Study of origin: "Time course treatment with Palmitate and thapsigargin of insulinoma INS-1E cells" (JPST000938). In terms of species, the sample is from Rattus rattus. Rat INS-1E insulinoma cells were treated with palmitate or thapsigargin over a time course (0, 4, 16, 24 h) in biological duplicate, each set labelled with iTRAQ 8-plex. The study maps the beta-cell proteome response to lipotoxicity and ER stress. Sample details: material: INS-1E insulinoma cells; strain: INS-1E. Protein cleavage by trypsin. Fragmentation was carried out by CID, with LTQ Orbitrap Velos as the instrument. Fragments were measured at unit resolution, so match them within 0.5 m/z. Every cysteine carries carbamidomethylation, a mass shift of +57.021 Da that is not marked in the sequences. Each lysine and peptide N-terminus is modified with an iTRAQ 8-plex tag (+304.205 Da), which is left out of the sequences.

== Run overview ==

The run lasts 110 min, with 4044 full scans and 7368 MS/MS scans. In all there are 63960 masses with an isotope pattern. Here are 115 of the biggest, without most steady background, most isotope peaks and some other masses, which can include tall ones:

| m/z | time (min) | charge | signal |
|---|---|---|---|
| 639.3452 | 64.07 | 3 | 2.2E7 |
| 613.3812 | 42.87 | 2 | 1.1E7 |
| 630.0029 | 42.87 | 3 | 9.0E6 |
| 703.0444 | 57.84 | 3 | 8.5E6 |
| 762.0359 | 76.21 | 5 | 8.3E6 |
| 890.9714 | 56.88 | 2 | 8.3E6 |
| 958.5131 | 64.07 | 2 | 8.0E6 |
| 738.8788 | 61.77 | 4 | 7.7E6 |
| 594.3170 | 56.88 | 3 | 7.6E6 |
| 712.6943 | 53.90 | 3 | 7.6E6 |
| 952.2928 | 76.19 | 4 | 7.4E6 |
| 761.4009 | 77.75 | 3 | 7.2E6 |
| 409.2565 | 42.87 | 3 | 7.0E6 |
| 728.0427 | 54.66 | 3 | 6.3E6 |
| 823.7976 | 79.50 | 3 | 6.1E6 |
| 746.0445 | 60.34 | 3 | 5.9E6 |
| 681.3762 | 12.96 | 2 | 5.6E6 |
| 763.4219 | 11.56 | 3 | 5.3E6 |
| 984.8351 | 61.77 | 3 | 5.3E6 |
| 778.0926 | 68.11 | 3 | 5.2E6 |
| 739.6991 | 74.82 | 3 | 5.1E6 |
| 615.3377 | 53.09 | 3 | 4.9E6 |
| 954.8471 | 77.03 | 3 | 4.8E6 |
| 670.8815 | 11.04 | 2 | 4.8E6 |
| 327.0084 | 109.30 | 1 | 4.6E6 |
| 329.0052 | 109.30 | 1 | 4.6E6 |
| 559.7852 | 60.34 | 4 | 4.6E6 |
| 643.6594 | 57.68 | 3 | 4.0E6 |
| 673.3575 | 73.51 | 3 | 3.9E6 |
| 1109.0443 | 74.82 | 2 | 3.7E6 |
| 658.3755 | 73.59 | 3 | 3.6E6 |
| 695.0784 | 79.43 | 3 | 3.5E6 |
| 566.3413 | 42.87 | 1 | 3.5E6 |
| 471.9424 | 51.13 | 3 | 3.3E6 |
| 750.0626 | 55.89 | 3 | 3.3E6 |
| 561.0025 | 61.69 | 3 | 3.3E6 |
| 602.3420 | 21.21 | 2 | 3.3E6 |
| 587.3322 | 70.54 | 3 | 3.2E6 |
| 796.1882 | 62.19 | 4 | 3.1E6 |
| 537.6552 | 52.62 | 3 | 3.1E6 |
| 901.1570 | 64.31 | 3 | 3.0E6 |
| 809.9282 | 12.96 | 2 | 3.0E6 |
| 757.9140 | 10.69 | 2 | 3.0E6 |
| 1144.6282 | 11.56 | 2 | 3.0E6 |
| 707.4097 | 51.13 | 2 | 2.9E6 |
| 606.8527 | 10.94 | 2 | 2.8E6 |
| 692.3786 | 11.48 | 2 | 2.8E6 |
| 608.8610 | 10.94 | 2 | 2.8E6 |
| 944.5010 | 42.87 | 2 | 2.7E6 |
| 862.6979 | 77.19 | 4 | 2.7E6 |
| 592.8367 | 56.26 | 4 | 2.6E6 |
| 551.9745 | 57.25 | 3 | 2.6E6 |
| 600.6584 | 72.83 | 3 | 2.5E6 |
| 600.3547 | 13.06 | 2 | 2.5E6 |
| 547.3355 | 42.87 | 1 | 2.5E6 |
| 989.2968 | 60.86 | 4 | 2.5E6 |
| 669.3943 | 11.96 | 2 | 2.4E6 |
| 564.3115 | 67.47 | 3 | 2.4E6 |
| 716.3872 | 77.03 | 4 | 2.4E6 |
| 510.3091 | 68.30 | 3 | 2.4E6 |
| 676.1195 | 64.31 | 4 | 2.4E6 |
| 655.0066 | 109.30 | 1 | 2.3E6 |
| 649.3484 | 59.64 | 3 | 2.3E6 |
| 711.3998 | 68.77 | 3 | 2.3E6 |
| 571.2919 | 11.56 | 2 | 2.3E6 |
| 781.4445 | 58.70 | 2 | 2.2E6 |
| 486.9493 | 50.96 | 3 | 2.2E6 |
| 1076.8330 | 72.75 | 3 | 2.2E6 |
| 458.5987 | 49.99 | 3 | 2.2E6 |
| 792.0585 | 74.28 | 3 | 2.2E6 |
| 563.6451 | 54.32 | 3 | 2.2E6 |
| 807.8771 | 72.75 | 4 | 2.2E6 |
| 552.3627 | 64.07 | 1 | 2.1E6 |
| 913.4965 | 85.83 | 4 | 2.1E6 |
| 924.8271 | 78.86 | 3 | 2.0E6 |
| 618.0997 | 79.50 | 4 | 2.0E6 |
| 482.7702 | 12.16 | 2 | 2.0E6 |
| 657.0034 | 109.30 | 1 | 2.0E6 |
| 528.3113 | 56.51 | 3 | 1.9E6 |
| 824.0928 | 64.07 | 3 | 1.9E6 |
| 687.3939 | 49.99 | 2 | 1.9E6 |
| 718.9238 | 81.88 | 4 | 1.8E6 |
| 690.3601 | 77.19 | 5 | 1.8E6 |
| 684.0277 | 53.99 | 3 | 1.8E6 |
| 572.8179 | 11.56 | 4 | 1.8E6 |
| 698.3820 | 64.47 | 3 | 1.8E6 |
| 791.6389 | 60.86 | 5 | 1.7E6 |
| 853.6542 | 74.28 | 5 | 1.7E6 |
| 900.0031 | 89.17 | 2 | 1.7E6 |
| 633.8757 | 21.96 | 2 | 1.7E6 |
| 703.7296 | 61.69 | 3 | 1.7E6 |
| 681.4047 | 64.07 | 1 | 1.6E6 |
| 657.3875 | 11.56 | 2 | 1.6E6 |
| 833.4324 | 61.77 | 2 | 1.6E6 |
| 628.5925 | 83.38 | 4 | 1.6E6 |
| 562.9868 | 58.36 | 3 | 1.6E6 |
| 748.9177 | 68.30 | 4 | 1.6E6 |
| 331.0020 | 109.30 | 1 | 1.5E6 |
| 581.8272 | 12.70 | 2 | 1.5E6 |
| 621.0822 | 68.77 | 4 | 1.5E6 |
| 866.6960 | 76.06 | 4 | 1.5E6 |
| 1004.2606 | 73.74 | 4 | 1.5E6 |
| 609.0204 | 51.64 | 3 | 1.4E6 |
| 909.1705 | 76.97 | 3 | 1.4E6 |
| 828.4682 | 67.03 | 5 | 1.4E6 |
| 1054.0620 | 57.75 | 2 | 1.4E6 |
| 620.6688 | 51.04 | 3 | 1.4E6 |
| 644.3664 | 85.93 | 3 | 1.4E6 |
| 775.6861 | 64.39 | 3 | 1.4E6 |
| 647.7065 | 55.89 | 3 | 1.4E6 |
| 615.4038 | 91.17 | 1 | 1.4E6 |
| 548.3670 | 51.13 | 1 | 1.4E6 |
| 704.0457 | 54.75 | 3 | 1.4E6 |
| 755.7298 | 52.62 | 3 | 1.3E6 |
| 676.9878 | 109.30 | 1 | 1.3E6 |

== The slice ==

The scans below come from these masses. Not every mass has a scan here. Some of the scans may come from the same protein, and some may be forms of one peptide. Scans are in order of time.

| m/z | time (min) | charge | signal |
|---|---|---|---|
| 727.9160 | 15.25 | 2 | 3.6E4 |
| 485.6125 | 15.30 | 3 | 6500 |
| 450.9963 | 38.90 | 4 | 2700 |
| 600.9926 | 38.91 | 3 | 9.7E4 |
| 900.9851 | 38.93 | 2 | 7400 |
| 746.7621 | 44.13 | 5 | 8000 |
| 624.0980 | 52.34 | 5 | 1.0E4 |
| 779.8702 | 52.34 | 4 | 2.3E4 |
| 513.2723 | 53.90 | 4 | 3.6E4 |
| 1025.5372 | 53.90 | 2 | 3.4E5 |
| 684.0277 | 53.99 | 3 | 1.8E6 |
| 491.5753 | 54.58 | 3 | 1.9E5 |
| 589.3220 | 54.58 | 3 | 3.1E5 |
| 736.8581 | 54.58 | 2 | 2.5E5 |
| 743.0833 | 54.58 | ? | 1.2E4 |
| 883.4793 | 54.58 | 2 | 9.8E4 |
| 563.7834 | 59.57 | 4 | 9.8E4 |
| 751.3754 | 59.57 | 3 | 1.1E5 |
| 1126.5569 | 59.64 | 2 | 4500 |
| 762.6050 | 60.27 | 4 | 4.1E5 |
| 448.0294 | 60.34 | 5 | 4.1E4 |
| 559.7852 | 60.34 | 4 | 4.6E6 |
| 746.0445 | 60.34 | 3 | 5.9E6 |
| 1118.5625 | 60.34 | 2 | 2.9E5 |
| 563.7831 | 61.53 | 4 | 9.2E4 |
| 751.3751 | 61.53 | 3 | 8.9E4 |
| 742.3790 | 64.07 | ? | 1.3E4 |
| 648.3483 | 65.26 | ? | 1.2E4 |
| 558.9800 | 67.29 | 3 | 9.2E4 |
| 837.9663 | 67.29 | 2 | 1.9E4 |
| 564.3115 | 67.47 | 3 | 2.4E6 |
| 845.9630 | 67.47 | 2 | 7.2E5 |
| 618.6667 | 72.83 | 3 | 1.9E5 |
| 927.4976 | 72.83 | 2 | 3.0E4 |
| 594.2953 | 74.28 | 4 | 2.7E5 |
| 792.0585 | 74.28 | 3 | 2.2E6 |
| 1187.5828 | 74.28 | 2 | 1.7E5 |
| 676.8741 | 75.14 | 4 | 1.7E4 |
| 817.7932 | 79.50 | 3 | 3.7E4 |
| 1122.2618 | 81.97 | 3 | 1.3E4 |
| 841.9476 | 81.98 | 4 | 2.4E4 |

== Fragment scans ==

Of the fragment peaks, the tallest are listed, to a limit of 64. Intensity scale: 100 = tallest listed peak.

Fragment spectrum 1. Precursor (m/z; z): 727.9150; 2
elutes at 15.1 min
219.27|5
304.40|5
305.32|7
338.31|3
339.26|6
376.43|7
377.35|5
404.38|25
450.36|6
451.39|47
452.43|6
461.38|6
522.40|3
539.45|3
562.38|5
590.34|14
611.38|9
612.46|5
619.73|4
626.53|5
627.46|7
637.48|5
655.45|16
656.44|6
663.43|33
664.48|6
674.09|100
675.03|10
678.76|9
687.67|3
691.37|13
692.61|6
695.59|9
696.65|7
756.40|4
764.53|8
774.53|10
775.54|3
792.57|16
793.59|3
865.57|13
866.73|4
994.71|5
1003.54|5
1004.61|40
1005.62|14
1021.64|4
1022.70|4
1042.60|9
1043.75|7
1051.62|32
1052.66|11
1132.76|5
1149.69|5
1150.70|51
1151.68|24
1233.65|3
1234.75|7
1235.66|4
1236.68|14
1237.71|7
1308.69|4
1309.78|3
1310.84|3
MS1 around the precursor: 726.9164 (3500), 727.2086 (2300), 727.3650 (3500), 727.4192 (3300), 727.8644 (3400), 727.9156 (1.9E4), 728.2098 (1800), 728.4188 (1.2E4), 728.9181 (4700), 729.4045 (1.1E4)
ID: VGETTPDK - very strong, 99%
Peak identities:
mz,ion
451.39,y1
663.43,y3
865.57,y5
994.71,y6
1051.62,y7
404.38,b1
461.38,b2
590.34,b3
691.37,b4
792.57,b5
1004.61,b7
774.53,b5-18
376.43,a1
562.38,a3
452.43,y1 M+1
664.48,y3 M+1
775.54,b5-18 M+1
793.59,b5 M+1
866.73,y5 M+1
1005.62,b7 M+1
1052.66,y7 M+1

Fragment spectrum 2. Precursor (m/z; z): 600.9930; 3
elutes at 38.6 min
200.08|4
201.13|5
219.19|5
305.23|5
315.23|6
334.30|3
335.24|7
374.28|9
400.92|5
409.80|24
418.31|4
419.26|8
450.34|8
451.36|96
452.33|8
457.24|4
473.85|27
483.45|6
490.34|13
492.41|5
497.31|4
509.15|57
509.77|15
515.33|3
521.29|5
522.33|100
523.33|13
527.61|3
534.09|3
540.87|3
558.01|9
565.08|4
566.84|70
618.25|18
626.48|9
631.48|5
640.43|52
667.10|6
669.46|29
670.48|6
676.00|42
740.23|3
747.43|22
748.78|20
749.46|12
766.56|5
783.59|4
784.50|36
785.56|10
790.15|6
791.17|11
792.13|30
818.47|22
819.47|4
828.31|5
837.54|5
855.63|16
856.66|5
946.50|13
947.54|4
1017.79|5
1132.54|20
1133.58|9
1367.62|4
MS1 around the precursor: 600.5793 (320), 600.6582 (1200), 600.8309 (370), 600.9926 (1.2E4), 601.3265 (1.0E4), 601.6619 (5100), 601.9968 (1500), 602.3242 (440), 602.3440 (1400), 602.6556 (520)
ID: NAQEAQADFAK - very strong, 99%
Peak identities:
mz,ion
451.36,y1
522.33,y2
669.46,y3
335.24,y3^2+
784.50,y4
855.63,y5
492.41,y6^2+
419.26,b1
490.34,b2
618.25,b3
747.43,b4
374.28,b4^2+
818.47,b5
409.80,b5^2+
946.50,b6
473.85,b6^2+
509.15,b7^2+
1132.54,b8
566.84,b8^2+
640.43,b9^2+
676.00,b10^2+
766.56,y4-18
837.54,y5-18
483.45,y6-18^2+
400.92,b5-18^2+
558.01,b8-18^2+
631.48,b9-18^2+
452.33,y1 M+1
523.33,y2 M+1
670.48,y3 M+1
785.56,y4 M+1
819.47,b5 M+1
856.66,y5 M+1
947.54,b6 M+1
1133.58,b8 M+1

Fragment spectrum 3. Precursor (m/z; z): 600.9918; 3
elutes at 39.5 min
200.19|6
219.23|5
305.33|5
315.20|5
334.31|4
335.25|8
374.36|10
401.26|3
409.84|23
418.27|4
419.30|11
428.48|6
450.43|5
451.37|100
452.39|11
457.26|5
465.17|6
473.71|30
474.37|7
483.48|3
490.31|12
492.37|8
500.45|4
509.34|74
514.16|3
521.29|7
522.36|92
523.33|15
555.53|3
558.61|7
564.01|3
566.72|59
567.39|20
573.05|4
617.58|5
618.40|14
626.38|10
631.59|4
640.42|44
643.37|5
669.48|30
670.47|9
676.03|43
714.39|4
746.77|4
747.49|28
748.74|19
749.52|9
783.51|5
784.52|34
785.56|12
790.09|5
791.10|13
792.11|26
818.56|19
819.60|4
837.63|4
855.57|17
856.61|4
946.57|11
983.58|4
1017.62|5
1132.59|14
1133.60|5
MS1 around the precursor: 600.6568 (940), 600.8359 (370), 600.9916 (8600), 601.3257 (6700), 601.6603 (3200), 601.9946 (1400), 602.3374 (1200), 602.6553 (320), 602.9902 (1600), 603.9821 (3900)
Same precursor as scan 2. Shared peaks include scan 2's b10^2+, y1, y2, y3, y3^2+, y4, y5 and y6^2+.
ID: NAQEAQADFAK - very strong, 99%
Peak identities:
mz,ion
451.37,y1
522.36,y2
669.48,y3
335.25,y3^2+
784.52,y4
855.57,y5
428.48,y5^2+
983.58,y6
492.37,y6^2+
419.30,b1
490.31,b2
618.40,b3
747.49,b4
374.36,b4^2+
818.56,b5
409.84,b5^2+
946.57,b6
473.71,b6^2+
1017.62,b7
509.34,b7^2+
1132.59,b8
566.72,b8^2+
640.42,b9^2+
676.03,b10^2+
500.45,b7-18^2+
452.39,y1 M+1
523.33,y2 M+1
670.47,y3 M+1
785.56,y4 M+1
819.60,b5 M+1
856.61,y5 M+1
1133.60,b8 M+1

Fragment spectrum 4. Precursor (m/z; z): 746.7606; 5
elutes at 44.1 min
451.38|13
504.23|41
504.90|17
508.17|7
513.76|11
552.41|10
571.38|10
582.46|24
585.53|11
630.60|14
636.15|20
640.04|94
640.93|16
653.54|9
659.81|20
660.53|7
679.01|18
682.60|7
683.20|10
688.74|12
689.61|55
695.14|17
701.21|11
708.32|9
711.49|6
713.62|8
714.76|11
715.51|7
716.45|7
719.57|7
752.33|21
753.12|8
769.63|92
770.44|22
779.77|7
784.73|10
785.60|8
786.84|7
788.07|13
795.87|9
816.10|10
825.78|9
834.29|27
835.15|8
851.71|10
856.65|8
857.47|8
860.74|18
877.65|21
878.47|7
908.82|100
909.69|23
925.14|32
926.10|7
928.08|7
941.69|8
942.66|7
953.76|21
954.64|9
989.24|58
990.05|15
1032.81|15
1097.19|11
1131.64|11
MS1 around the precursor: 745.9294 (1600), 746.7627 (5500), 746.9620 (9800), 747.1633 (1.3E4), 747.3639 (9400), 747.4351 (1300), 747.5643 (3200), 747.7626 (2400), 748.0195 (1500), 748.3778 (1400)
ID: CKEDSQFSEEGASECVDRPPCTTK - very strong, 99%
Peak identities:
mz,ion
451.38,y1
552.41,y2
653.54,y3
504.23,y6^2+
582.46,y7^2+
640.04,y8^2+
689.61,y9^2+
769.63,y10^2+
877.65,y12^2+
585.53,y12^3+
941.69,y14^2+
513.76,b3^2+
571.38,b4^2+
679.01,b6^2+
795.87,b8^2+
925.14,b10^2+
989.24,b12^2+
1032.81,b13^2+
1097.19,b14^2+
908.82,b18^3+

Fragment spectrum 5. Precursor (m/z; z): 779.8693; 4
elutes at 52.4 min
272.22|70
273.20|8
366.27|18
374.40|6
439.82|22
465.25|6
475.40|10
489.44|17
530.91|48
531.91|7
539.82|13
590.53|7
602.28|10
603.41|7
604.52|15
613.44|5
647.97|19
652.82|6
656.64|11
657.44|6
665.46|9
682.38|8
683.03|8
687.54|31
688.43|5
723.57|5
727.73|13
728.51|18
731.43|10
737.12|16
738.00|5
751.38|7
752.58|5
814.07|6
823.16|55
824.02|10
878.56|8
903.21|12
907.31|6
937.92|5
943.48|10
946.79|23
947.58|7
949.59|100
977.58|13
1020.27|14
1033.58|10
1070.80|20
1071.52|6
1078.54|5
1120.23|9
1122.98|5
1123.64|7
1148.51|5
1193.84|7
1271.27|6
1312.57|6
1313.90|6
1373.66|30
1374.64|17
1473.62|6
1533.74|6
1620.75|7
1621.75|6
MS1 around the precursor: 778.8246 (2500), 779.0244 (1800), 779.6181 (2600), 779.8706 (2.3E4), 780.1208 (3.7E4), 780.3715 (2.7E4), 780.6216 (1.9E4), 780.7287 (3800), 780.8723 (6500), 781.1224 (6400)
ID: CHEFVTFSCPGADKGPDTDDPR - very strong, 99%
Peak identities:
mz,ion
272.22,y2
652.82,y9^2+
823.16,y13^2+
903.21,y14^2+
946.79,y15^2+
1020.27,y16^2+
1070.80,y17^2+
1120.23,y18^2+
1193.84,y19^2+
465.25,b1
602.28,b2
731.43,b3
366.27,b3^2+
878.56,b4
439.82,b4^2+
977.58,b5
489.44,b5^2+
1078.54,b6
539.82,b6^2+
613.44,b7^2+
1312.57,b8
656.64,b8^2+
1122.98,b14^2+
1473.62,y11-17
530.91,b6-18^2+
647.97,b8-18^2+
737.12,b9^2+ or y11-18^2+
949.59,b20^3+ or a5

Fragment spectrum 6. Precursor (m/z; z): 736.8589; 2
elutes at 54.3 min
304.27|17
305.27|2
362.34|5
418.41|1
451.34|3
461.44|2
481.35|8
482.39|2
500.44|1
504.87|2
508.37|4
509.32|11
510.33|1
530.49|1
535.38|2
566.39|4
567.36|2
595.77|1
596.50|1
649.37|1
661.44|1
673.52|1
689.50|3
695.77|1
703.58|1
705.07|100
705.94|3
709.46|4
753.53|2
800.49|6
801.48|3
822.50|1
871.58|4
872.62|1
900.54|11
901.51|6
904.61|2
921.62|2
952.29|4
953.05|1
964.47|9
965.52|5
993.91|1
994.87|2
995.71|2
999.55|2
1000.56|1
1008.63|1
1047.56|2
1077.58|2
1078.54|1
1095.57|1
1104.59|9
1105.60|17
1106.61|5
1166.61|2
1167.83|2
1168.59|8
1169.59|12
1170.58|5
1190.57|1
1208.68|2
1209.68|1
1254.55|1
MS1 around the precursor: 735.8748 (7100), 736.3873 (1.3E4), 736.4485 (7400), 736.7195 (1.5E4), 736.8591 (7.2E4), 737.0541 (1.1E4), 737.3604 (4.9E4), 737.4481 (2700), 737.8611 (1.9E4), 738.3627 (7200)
ID: GFPM[Oxidation]PGFDER - very strong, 98%
Peak identities:
mz,ion
304.27,y2
566.39,y4
964.47,y8
362.34,b1
509.32,b2
1169.59,b8
481.35,a2
510.33,b2 M+1
965.52,y8 M+1
1170.58,b8 M+1

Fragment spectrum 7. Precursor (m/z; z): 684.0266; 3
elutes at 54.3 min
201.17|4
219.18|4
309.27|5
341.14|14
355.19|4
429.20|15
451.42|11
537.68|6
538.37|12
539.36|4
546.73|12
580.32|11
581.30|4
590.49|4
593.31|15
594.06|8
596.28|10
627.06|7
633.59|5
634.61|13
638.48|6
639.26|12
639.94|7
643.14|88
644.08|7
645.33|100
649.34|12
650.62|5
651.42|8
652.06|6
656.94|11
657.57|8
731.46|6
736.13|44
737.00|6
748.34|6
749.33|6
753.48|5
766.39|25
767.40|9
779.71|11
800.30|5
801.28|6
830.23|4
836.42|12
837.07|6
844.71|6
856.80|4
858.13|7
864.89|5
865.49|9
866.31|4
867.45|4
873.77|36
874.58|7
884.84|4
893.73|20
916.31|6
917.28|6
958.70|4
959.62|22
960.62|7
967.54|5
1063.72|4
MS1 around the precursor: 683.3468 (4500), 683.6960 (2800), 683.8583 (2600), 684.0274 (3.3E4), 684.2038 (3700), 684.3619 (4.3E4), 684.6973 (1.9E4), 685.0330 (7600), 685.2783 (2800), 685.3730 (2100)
ID: SFVDKVGESNNM[Oxidation]V - very strong, 99%
Peak identities:
mz,ion
580.32,y5
766.39,y7
865.49,y8
649.34,y9^2+
830.23,y12^2+
638.48,b3
753.48,b4
593.31,b5^2+
643.14,b6^2+
736.13,b8^2+
779.71,b9^2+
836.42,b10^2+
893.73,b11^2+
581.30,y5 M+1
767.40,y7 M+1
866.31,y8 M+1

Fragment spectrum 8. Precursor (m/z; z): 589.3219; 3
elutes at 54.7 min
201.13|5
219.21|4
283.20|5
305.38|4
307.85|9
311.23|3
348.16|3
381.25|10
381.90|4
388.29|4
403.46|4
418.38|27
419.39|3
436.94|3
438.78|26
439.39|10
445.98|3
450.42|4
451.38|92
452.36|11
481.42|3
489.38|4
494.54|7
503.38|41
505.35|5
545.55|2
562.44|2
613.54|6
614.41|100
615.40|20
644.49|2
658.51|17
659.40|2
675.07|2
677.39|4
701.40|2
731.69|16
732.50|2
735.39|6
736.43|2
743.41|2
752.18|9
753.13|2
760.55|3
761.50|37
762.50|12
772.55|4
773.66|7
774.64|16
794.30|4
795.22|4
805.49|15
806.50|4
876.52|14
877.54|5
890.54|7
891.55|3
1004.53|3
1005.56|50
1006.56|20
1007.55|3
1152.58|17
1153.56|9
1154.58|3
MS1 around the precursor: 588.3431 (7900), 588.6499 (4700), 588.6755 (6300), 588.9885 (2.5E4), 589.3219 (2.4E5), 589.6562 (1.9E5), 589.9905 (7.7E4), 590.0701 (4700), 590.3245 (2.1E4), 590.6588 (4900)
ID: LSGDQAEFYK - very strong, 99%
Peak identities:
mz,ion
451.38,y1
614.41,y2
307.85,y2^2+
761.50,y3
381.25,y3^2+
890.54,y4
481.42,y5^2+
545.55,y6^2+
675.07,y9^2+
418.38,b1
505.35,b2
562.44,b3
677.39,b4
805.49,b5
403.46,b5^2+
876.52,b6
438.78,b6^2+
1005.56,b7
503.38,b7^2+
1152.58,b8
658.51,b9^2+
419.39,b1 M+1
452.36,y1 M+1
615.40,y2 M+1
762.50,y3 M+1
806.50,b5 M+1
877.54,b6 M+1
891.55,y4 M+1
1006.56,b7 M+1
1153.56,b8 M+1

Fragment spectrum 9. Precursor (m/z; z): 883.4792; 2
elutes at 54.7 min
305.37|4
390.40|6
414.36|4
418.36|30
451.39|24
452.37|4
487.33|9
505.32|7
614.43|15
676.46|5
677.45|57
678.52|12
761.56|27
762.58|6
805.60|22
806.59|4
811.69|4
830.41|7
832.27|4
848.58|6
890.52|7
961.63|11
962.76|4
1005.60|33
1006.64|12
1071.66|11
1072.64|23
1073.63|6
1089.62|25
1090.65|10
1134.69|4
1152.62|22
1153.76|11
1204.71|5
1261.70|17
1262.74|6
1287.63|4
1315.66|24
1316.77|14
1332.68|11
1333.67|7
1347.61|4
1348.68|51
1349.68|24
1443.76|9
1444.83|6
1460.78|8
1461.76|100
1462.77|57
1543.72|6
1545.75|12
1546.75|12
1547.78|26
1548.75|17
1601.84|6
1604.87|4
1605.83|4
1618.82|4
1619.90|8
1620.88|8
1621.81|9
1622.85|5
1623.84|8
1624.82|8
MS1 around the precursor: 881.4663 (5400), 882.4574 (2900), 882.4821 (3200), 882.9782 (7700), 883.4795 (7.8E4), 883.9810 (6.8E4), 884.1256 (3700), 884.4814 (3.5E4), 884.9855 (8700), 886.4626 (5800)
The same neutral mass as scan 8, at another charge and at about the same time. Shared peaks include scan 8's b4, b5, b7, b8, y1, y2, y3 and y4.
ID: LSGDQAEFYK - very strong, 99%
Peak identities:
mz,ion
451.39,y1
614.43,y2
761.56,y3
890.52,y4
961.63,y5
1089.62,y6
1204.71,y7
1261.70,y8
1348.68,y9
418.36,b1
505.32,b2
677.45,b4
805.60,b5
1005.60,b7
1152.62,b8
1315.66,b9
1071.66,y6-18
1072.64,y6-17
487.33,b2-18
1134.69,b8-18
390.40,a1
848.58,a6
1287.63,a9
452.37,y1 M+1
678.52,b4 M+1
762.58,y3 M+1
806.59,b5 M+1
962.76,y5 M+1
1006.64,b7 M+1
1073.63,y6-17 M+1
1090.65,y6 M+1
1153.76,b8 M+1
1262.74,y8 M+1
1316.77,b9 M+1
1349.68,y9 M+1

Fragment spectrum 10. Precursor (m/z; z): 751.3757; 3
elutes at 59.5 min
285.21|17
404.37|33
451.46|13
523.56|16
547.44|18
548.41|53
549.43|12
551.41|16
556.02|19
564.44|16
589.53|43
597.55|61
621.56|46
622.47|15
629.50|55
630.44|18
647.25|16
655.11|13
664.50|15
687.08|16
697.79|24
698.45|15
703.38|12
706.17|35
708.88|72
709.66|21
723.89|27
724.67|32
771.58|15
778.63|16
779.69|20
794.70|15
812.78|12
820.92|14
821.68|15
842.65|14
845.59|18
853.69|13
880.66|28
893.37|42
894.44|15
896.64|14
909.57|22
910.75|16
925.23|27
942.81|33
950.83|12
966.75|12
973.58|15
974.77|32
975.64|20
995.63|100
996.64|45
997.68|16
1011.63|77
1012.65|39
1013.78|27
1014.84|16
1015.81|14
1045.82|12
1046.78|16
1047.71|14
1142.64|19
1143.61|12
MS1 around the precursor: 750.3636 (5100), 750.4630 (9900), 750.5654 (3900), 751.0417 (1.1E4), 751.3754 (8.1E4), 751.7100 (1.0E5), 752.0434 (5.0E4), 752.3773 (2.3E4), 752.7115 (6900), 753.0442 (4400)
ID: VFITDDFHDM[Dioxidation]M[Oxidation]PK - strong, 85%; else none of these - very weak, 15%
Peak identities:
mz,ion
451.46,y1
548.41,y2
973.58,y5
556.02,y6^2+
629.50,y7^2+
687.08,y8^2+
925.23,y12^2+
404.37,b1
551.41,b2
664.50,b3
880.66,b5
995.63,b6
1142.64,b7
697.79,b9^2+
779.69,b10^2+
549.43,y2 M+1
996.64,b6 M+1
1143.61,b7 M+1

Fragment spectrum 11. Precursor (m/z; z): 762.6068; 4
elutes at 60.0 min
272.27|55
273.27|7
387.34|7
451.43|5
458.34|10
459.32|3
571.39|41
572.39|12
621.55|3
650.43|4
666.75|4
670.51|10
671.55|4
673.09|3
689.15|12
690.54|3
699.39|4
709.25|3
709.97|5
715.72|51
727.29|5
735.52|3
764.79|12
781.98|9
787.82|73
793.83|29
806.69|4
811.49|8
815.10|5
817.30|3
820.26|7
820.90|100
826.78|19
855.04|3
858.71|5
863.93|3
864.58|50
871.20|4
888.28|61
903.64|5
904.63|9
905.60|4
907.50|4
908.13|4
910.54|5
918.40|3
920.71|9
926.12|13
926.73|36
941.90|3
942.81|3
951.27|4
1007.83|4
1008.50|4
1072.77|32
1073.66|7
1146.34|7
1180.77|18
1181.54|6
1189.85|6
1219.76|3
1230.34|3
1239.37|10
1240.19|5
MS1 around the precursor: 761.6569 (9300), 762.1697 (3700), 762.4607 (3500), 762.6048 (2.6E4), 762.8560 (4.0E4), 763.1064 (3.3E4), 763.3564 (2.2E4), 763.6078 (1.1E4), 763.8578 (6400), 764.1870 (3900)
ID: unidentified

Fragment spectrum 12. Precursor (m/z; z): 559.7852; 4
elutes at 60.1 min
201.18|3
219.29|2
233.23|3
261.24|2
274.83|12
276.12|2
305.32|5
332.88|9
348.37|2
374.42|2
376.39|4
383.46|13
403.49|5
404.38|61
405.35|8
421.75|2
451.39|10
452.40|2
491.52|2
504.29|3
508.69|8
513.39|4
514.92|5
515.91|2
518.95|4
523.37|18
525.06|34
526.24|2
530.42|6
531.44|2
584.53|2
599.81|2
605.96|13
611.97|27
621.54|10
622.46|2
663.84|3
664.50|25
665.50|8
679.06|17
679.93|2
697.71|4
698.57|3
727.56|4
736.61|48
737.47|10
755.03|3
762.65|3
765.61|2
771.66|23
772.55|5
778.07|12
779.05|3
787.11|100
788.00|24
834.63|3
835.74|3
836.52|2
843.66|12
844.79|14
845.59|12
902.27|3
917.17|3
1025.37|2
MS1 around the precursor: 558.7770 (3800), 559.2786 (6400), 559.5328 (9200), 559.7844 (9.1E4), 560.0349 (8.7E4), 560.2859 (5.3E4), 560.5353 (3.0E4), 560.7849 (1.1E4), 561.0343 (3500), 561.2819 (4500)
Against scan 10, the neutral mass is about 15.99 Da lighter. Recurring here: scan 10's b1, b3 and y1. Moved by the same mass, divided by the ion's charge: scan 10's b10^2+ to 771.66, y7^2+ to 621.54, y8^2+ to 679.06, y12^2+ to 917.17.
ID: VFITDDFHDM[Oxidation]M[Oxidation]PK - very strong, 99%
Peak identities:
mz,ion
451.39,y1
274.83,y2^2+
621.54,y7^2+
679.06,y8^2+
736.61,y9^2+
787.11,y10^2+
525.06,y10^3+
843.66,y11^2+
917.17,y12^2+
611.97,y12^3+
404.38,b1
664.50,b3
332.88,b3^2+
765.61,b4
383.46,b4^2+
771.66,b10^2+
844.79,b11^2+
530.42,y2-18
778.07,y10-18^2+
376.39,a1
523.37,a2
405.35,b1 M+1
452.40,y1 M+1
531.44,y2-18 M+1
665.50,b3 M+1

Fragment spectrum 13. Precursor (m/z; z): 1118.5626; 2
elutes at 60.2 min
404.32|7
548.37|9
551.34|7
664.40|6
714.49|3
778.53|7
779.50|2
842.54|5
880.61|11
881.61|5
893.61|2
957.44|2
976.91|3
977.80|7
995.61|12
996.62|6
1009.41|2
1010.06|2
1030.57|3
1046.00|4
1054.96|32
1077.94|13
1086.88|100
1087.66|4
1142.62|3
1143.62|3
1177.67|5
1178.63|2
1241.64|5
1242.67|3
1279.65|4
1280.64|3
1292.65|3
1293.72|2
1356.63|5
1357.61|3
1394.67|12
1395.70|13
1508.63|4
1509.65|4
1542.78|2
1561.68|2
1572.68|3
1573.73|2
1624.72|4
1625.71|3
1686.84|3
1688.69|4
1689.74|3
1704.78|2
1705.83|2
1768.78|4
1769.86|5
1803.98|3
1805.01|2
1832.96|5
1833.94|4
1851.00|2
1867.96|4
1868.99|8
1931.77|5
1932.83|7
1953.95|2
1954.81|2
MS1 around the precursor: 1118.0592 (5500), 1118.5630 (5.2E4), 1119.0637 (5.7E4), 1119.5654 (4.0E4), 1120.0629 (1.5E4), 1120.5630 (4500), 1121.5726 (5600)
Against scan 10, this peptide measures about 15.99 Da lighter. Recurring here: that scan's b1, b2, b3, b5, b6, b7 and y2. Shifted by that mass: scan 10's y5 to 957.44.
ID: VFITDDFHDM[Oxidation]M[Oxidation]PK - very strong, 99%
Peak identities:
mz,ion
548.37,y2
842.54,y4
957.44,y5
1241.64,y7
1356.63,y8
1572.68,y10
1832.96,y12
404.32,b1
551.34,b2
664.40,b3
880.61,b5
995.61,b6
1142.62,b7
1279.65,b8
1394.67,b9
1688.69,b11
1768.78,b12-17
881.61,b5 M+1
996.62,b6 M+1
1143.62,b7 M+1
1242.67,y7 M+1
1280.64,b8 M+1
1357.61,y8 M+1
1395.70,b9 M+1
1573.73,y10 M+1
1689.74,b11 M+1
1769.86,b12-17 M+1
1833.94,y12 M+1

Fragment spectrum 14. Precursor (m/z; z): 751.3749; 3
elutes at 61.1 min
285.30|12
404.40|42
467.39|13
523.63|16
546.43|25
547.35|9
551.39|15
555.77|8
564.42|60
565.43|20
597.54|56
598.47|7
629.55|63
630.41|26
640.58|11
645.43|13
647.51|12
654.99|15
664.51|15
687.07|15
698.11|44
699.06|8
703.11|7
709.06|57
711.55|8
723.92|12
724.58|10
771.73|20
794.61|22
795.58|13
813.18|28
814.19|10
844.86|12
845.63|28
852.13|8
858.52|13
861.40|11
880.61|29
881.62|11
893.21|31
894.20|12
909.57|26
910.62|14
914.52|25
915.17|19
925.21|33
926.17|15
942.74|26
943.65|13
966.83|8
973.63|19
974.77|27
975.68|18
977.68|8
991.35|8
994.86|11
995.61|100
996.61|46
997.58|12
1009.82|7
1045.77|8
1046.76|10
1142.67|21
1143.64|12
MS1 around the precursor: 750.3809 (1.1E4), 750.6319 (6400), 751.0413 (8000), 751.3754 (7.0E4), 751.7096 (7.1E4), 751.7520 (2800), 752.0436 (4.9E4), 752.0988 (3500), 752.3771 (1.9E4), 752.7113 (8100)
The same precursor as scan 10, but 2 min later. A modification may sit on another residue here, which would move the fragments between the two sites. Shared peaks include scan 10's b6, b7, b9^2+, y5, y6^2+, y7^2+, y8^2+ and y12^2+.
ID: VFITDDFHDMM[Dioxidation]P[Oxidation]K - strong, 85%; else none of these - very weak, 15%
Peak identities:
mz,ion
564.42,y2
858.52,y4
973.63,y5
555.77,y6^2+
629.55,y7^2+
687.07,y8^2+
925.21,y12^2+
404.40,b1
551.39,b2
664.51,b3
880.61,b5
995.61,b6
1142.67,b7
640.58,b8^2+
698.11,b9^2+
844.86,b11^2+
546.43,y2-18
977.68,b6-18
547.35,y2-18 M+1
565.43,y2 M+1
881.62,b5 M+1
996.61,b6 M+1
1143.64,b7 M+1

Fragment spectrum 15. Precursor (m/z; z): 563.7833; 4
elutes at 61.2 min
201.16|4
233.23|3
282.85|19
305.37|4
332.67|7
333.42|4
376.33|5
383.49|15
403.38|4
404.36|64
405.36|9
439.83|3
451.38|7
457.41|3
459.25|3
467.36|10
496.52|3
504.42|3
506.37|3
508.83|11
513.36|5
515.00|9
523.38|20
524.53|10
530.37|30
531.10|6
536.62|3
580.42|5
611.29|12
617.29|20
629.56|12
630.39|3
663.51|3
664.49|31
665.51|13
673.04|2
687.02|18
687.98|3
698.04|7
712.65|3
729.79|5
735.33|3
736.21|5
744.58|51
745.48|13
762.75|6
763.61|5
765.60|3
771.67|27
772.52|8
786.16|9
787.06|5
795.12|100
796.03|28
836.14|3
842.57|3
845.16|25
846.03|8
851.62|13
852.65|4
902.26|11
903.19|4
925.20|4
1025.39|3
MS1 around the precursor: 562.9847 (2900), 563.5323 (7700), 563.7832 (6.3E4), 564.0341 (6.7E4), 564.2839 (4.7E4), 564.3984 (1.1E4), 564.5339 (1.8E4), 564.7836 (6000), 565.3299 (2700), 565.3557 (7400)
The same neutral mass as scan 10, at another charge, but 2 min later. A modification may sit on another residue here, which would move the fragments between the two sites. The peaks in common include that scan's b1, b3, b9^2+, y1, y7^2+, y8^2+ and y12^2+.
ID: VFITDDFHDM[Oxidation]M[Dioxidation]PK - weak, 55%; else VFITDDFHDMM[Dioxidation]P[Oxidation]K - very weak, 25%; else VFITDDFH[Oxidation]DMM[Dioxidation]PK - very weak, 5%
Peak identities (best match):
mz,ion
451.38,y1
629.56,y7^2+
687.02,y8^2+
744.58,y9^2+
795.12,y10^2+
851.62,y11^2+
925.20,y12^2+
617.29,y12^3+
404.36,b1
664.49,b3
765.60,b4
383.49,b4^2+
698.04,b9^2+
771.67,b10^2+
376.33,a1
523.38,a2
530.37,y2-18 or y10^3+
405.36,b1 M+1
665.51,b3 M+1

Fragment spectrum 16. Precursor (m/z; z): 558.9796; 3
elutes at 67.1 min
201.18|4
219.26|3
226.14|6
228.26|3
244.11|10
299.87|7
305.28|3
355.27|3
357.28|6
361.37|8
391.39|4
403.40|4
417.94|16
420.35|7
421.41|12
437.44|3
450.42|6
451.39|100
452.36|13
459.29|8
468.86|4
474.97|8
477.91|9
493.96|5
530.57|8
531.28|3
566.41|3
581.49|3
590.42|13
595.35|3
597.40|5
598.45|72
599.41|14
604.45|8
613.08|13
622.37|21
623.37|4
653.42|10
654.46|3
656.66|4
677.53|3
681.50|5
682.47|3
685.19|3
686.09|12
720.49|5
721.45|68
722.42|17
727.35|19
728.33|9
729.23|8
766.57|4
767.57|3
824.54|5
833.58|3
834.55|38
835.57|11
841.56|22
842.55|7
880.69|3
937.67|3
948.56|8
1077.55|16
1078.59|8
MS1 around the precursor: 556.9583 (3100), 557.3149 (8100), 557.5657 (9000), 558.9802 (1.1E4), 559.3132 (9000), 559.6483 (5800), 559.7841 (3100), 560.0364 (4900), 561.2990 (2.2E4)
ID: DW[Oxidation]VLNEFK - strong, 90%
Peak identities:
mz,ion
451.39,y1
598.45,y2
299.87,y2^2+
727.35,y3
841.56,y4
421.41,y4^2+
477.91,y5^2+
420.35,b1
622.37,b2
721.45,b3
834.55,b4
417.94,b4^2+
948.56,b5
474.97,b5^2+
1077.55,b6
613.08,b7^2+
824.54,y4-17
452.36,y1 M+1
599.41,y2 M+1
623.37,b2 M+1
722.42,b3 M+1
728.33,y3 M+1
835.57,b4 M+1
842.55,y4 M+1
1078.59,b6 M+1

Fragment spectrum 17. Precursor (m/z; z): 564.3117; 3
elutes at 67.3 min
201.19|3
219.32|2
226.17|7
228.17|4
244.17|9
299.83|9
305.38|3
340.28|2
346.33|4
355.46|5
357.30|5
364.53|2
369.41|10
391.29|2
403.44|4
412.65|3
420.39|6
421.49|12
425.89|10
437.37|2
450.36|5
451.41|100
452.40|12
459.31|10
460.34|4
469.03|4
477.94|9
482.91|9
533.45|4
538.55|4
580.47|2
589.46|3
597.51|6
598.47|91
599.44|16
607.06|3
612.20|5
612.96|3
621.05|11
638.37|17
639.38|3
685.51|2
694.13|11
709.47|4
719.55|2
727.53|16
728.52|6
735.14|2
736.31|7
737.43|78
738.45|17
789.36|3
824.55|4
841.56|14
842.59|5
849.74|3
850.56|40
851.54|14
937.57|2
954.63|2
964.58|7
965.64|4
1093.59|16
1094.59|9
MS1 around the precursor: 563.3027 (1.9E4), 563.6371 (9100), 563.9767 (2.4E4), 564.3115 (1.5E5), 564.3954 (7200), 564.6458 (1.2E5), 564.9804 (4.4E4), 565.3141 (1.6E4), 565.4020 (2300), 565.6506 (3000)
Relative to scan 16, the neutral mass is about 16.00 Da heavier. Shared peaks include that scan's b1, y1, y2, y2^2+, y3, y4, y4^2+ and y5^2+. Moved by the same mass, divided by the ion's charge: that scan's b2 to 638.37, b3 to 737.43, b4 to 850.56, b4^2+ to 425.89, b5 to 964.58.
ID: DW[Dioxidation]VLNEFK - strong, 90%
Peak identities:
mz,ion
451.41,y1
598.47,y2
299.83,y2^2+
727.53,y3
841.56,y4
421.49,y4^2+
954.63,y5
477.94,y5^2+
420.39,b1
638.37,b2
737.43,b3
369.41,b3^2+
850.56,b4
425.89,b4^2+
964.58,b5
482.91,b5^2+
1093.59,b6
621.05,b7^2+
580.47,y2-18
824.55,y4-17
937.57,y5-17
452.40,y1 M+1
599.44,y2 M+1
639.38,b2 M+1
728.52,y3 M+1
738.45,b3 M+1
842.59,y4 M+1
851.54,b4 M+1
965.64,b5 M+1
1094.59,b6 M+1

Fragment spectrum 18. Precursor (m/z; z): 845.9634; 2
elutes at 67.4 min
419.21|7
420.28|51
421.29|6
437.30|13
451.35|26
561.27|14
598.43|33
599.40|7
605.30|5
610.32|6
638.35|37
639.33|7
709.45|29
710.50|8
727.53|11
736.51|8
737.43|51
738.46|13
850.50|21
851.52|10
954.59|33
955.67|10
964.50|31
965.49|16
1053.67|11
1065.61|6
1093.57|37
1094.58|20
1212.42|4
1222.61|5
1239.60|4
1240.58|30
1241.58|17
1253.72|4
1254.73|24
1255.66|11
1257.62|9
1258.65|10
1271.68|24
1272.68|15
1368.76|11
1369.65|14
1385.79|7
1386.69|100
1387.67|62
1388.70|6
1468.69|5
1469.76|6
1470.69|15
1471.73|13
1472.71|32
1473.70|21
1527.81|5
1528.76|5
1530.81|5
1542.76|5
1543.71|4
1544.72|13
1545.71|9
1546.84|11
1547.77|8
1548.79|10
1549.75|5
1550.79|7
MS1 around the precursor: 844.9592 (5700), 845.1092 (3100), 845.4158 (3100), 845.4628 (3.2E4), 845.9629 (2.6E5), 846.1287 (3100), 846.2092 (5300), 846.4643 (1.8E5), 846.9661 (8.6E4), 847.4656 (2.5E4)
The same neutral mass as scan 17, in a different charge state and at about the same time. The peaks in common include that scan's b3, b4, b5, b6, y1, y2, y3 and y5.
ID: DW[Dioxidation]VLNEFK - strong, 90%
Peak identities:
mz,ion
451.35,y1
598.43,y2
727.53,y3
954.59,y5
1053.67,y6
1271.68,y7
420.28,b1
638.35,b2
737.43,b3
850.50,b4
964.50,b5
1093.57,b6
1240.58,b7
1253.72,y7-18
1254.73,y7-17
1222.61,b7-18
610.32,a2
709.45,a3
1065.61,a6
599.40,y2 M+1
639.33,b2 M+1
738.46,b3 M+1
851.52,b4 M+1
955.67,y5 M+1
965.49,b5 M+1
1094.58,b6 M+1
1241.58,b7 M+1
1255.66,y7-17 M+1
1272.68,y7 M+1

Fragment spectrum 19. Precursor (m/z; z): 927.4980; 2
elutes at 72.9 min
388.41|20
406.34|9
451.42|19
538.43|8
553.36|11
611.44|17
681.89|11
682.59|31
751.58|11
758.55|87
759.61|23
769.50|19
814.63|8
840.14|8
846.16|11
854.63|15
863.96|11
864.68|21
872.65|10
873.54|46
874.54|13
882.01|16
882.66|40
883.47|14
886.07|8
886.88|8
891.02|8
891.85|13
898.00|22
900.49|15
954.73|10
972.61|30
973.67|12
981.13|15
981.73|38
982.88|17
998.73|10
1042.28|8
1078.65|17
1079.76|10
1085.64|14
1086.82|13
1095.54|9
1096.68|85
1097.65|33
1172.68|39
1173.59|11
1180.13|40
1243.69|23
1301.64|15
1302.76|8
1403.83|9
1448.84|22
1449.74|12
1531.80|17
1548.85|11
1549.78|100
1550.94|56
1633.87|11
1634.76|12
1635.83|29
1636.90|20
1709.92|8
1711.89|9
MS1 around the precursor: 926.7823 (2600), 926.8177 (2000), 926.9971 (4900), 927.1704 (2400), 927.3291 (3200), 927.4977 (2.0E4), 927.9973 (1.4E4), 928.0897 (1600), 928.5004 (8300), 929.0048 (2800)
ID: TFESLVDFCK - very strong, 99%
Peak identities:
mz,ion
451.42,y1
611.44,y2
758.55,y3
873.54,y4
972.61,y5
1085.64,y6
1172.68,y7
1301.64,y8
1448.84,y9
406.34,b1
553.36,b2
682.59,b3
769.50,b4
882.66,b5
981.73,b6
1096.68,b7
1243.69,b8
1403.83,b9
751.58,b4-18
1078.65,b7-18
854.63,a5
759.61,y3 M+1
874.54,y4 M+1
883.47,b5 M+1
973.67,y5 M+1
982.88,b6 M+1
1079.76,b7-18 M+1
1097.65,b7 M+1
1173.59,y7 M+1
1302.76,y8 M+1
1449.74,y9 M+1

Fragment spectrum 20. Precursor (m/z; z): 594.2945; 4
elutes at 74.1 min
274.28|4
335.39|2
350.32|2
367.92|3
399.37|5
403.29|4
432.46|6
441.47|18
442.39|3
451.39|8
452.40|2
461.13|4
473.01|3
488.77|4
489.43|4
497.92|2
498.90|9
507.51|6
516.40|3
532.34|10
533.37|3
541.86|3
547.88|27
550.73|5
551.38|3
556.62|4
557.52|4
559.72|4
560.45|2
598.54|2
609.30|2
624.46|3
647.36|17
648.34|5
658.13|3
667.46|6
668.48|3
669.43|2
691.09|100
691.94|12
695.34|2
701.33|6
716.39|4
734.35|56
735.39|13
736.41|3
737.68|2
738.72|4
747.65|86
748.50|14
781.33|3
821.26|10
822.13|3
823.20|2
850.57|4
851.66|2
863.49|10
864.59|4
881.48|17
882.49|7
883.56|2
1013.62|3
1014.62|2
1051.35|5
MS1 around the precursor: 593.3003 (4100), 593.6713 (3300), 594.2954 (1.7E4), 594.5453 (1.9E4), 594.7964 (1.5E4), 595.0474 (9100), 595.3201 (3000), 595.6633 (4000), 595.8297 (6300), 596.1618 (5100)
ID: HNIQFSSFDIFSDEEVR - very strong, 99%
Peak identities:
mz,ion
274.28,y2
403.29,y3
532.34,y4
647.36,y5
734.35,y6
881.48,y7
441.47,y7^2+
497.92,y8^2+
691.09,b9^2+
747.65,b10^2+
821.26,b11^2+
863.49,y7-18
1013.62,b6-18
533.37,y4 M+1
648.34,y5 M+1
735.39,y6 M+1
882.49,y7 M+1

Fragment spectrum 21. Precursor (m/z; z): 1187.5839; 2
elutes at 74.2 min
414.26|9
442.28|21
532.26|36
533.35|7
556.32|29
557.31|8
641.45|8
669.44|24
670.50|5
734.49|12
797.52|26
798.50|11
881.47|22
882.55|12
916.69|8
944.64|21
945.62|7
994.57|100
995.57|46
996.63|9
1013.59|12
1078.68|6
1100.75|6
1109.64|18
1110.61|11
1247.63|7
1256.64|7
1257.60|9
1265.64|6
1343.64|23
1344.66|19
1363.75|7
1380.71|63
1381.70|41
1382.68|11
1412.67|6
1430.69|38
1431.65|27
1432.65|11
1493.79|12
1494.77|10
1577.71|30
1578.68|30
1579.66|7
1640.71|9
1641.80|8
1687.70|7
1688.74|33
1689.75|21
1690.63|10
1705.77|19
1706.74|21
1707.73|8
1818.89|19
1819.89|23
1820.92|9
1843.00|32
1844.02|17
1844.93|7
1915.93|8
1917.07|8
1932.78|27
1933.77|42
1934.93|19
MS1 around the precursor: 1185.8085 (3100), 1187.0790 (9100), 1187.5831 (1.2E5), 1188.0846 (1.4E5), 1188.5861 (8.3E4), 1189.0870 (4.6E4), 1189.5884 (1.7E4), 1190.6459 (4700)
Same neutral mass as scan 20, in a different charge state and at about the same time. The peaks in common include that scan's y4, y6 and y7.
ID: HNIQFSSFDIFSDEEVR - very strong, 99%
Peak identities:
mz,ion
532.26,y4
734.49,y6
881.47,y7
994.57,y8
1109.64,y9
1256.64,y10
1343.64,y11
1430.69,y12
1577.71,y13
1705.77,y14
1818.89,y15
1932.78,y16
442.28,b1
556.32,b2
669.44,b3
797.52,b4
944.64,b5
1265.64,b8
1380.71,b9
1493.79,b10
1843.00,b13
1412.67,y12-18
1687.70,y14-18
1688.74,y14-17
1915.93,y16-17
1013.59,b6-18
1247.63,b8-18
1363.75,b9-17
414.26,a1
641.45,a3
916.69,a5
533.35,y4 M+1
557.31,b2 M+1
670.50,b3 M+1
798.50,b4 M+1
882.55,y7 M+1
945.62,b5 M+1
995.57,y8 M+1
1110.61,y9 M+1
1344.66,y11 M+1
1381.70,b9 M+1
1431.65,y12 M+1
1494.77,b10 M+1
1578.68,y13 M+1
1689.75,y14-17 M+1
1706.74,y14 M+1
1819.89,y15 M+1
1844.02,b13 M+1
1917.07,y16-17 M+1

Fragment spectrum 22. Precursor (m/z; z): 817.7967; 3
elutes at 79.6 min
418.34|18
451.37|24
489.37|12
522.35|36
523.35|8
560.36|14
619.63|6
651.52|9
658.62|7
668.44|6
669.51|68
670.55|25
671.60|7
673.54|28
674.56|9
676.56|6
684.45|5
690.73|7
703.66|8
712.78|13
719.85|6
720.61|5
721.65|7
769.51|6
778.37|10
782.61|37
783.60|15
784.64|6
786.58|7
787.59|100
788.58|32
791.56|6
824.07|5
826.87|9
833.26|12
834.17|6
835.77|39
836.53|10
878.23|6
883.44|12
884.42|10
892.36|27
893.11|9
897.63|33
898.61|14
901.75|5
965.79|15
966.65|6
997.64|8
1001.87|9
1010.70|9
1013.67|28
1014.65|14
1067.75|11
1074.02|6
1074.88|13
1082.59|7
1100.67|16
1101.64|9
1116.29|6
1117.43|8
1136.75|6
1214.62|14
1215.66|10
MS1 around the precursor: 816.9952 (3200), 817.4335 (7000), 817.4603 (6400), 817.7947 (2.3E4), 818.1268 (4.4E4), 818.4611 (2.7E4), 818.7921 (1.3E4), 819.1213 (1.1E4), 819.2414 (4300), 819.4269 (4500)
ID: LAALNPESNTS[Dehydrated]GLDIFAK - moderate, 65%; else LAALNPESNT[Dehydrated]SGLDIFAK - very weak, 20%
Peak identities (best match):
mz,ion
451.37,y1
522.35,y2
669.51,y3
782.61,y4
897.63,y5
1010.70,y6
1067.75,y7
1136.75,y8
619.63,y9^2+
676.56,y10^2+
719.85,y11^2+
833.26,y13^2+
418.34,b1
489.37,b2
560.36,b3
673.54,b4
787.59,b5
1013.67,b7
1100.67,b8
1214.62,b9
658.62,b10^2+
721.65,b12^2+
835.77,b14^2+
892.36,b15^2+
965.79,b16^2+
651.52,y3-18
824.07,y13-18^2+
1082.59,b8-18
523.35,y2 M+1
670.55,y3 M+1
674.56,b4 M+1
783.60,y4 M+1
788.58,b5 M+1
898.61,y5 M+1
1014.65,b7 M+1
1101.64,b8 M+1
1215.66,b9 M+1

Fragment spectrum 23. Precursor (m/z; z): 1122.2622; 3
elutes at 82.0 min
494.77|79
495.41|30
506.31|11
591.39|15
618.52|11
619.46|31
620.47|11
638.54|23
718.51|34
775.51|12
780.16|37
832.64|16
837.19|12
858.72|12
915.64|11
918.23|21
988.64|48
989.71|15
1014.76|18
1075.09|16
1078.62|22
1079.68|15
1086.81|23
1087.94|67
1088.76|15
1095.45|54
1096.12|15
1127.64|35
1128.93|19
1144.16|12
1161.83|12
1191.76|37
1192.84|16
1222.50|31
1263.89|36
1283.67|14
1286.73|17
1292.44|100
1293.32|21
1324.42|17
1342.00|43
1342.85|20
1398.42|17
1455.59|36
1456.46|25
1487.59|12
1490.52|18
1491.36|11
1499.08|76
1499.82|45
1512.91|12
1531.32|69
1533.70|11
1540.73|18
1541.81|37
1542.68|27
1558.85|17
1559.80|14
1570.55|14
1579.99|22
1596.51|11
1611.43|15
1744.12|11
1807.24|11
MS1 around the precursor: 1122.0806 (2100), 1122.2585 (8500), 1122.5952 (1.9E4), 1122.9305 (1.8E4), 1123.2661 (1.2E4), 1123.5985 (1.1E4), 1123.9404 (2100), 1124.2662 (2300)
ID: SNLVGM[Oxidation]GVIPLEYLPGETADSLGLTGRER - strong, 90%
Peak identities:
mz,ion
618.52,y5
988.64,y9
494.77,y9^2+
638.54,y12^2+
1558.85,y15
780.16,y15^2+
918.23,y17^2+
1087.94,y20^2+
1144.16,y21^2+
1222.50,y23^2+
1324.42,y25^2+
1487.59,y28^2+
506.31,b2
619.46,b3
718.51,b4
775.51,b5
1078.62,b8
1191.76,b9
1096.12,b18^2+
1531.32,b27^2+
1286.73,y24-18^2+
1512.91,b12-18
591.39,a3
620.47,b3 M+1
989.71,y9 M+1
1079.68,b8 M+1
1192.84,b9 M+1
1559.80,y15 M+1

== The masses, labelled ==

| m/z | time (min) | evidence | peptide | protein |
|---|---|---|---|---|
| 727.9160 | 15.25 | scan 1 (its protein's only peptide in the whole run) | VGETTPDK | Ndufv2 (rests on one peptide) |
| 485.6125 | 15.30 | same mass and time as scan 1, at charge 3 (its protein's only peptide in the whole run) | VGETTPDK | Ndufv2 (rests on one peptide) |
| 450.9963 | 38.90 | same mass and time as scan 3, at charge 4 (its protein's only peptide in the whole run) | NAQEAQADFAK | Aip (rests on one peptide) |
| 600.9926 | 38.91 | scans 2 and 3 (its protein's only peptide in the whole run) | NAQEAQADFAK | Aip (rests on one peptide) |
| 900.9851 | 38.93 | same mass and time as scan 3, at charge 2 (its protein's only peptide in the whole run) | NAQEAQADFAK | Aip (rests on one peptide) |
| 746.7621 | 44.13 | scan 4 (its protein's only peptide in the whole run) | CKEDSQFSEEGASECVDRPPCTTK | Elapor2 (rests on one peptide) |
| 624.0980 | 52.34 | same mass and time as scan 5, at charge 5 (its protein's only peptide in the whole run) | CHEFVTFSCPGADKGPDTDDPR | Prkca (rests on one peptide) |
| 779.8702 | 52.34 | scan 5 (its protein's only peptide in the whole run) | CHEFVTFSCPGADKGPDTDDPR | Prkca (rests on one peptide) |
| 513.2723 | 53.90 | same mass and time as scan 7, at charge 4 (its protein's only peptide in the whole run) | SFVDKVGESNNM[Oxidation]V | Golt1b (rests on one peptide) |
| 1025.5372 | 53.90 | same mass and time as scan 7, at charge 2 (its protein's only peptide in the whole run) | SFVDKVGESNNM[Oxidation]V | Golt1b (rests on one peptide) |
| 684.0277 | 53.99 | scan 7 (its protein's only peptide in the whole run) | SFVDKVGESNNM[Oxidation]V | Golt1b (rests on one peptide) |
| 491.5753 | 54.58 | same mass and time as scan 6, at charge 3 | GFPM[Oxidation]PGFDER | Shmt2 |
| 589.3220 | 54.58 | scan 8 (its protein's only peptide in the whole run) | LSGDQAEFYK | Oxa1l (rests on one peptide) |
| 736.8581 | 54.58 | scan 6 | GFPM[Oxidation]PGFDER | Shmt2 |
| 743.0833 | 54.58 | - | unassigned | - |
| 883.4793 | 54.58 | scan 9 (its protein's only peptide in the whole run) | LSGDQAEFYK | Oxa1l (rests on one peptide) |
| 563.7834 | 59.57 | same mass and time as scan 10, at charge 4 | VFITDDFHDM[Dioxidation]M[Oxidation]PK | Hsp90b1 |
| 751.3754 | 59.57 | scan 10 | VFITDDFHDM[Dioxidation]M[Oxidation]PK | Hsp90b1 |
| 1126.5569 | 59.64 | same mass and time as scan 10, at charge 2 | VFITDDFHDM[Dioxidation]M[Oxidation]PK | Hsp90b1 |
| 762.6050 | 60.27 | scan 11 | unassigned | - |
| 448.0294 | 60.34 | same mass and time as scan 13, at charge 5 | VFITDDFHDM[Oxidation]M[Oxidation]PK | Hsp90b1 |
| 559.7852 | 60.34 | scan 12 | VFITDDFHDM[Oxidation]M[Oxidation]PK | Hsp90b1 |
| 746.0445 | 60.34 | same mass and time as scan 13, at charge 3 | VFITDDFHDM[Oxidation]M[Oxidation]PK | Hsp90b1 |
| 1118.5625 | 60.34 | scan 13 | VFITDDFHDM[Oxidation]M[Oxidation]PK | Hsp90b1 |
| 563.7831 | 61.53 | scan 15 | VFITDDFHDM[Oxidation]M[Dioxidation]PK (site uncertain) | Hsp90b1 |
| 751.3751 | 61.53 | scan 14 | VFITDDFHDMM[Dioxidation]P[Oxidation]K | Hsp90b1 |
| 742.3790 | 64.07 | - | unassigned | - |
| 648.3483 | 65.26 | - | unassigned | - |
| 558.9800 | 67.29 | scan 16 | DW[Oxidation]VLNEFK | Ddx5 |
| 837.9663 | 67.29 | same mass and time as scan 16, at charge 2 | DW[Oxidation]VLNEFK | Ddx5 |
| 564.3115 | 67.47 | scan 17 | DW[Dioxidation]VLNEFK | Ddx5 |
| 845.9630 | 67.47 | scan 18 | DW[Dioxidation]VLNEFK | Ddx5 |
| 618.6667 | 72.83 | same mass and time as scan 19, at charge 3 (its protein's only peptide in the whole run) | TFESLVDFCK | Hadh (rests on one peptide) |
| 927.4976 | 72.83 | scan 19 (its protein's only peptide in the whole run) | TFESLVDFCK | Hadh (rests on one peptide) |
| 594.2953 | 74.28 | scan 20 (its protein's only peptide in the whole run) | HNIQFSSFDIFSDEEVR | Glrx3 (rests on one peptide) |
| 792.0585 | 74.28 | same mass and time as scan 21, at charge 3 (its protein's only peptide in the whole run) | HNIQFSSFDIFSDEEVR | Glrx3 (rests on one peptide) |
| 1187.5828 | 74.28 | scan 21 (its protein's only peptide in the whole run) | HNIQFSSFDIFSDEEVR | Glrx3 (rests on one peptide) |
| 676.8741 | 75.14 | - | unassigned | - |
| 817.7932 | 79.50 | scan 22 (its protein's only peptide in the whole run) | LAALNPESNTS[Dehydrated]GLDIFAK (site uncertain) | Clic1 (rests on one peptide) |
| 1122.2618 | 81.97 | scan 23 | SNLVGM[Oxidation]GVIPLEYLPGETADSLGLTGRER | Aco1 |
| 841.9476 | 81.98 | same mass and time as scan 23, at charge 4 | SNLVGM[Oxidation]GVIPLEYLPGETADSLGLTGRER | Aco1 |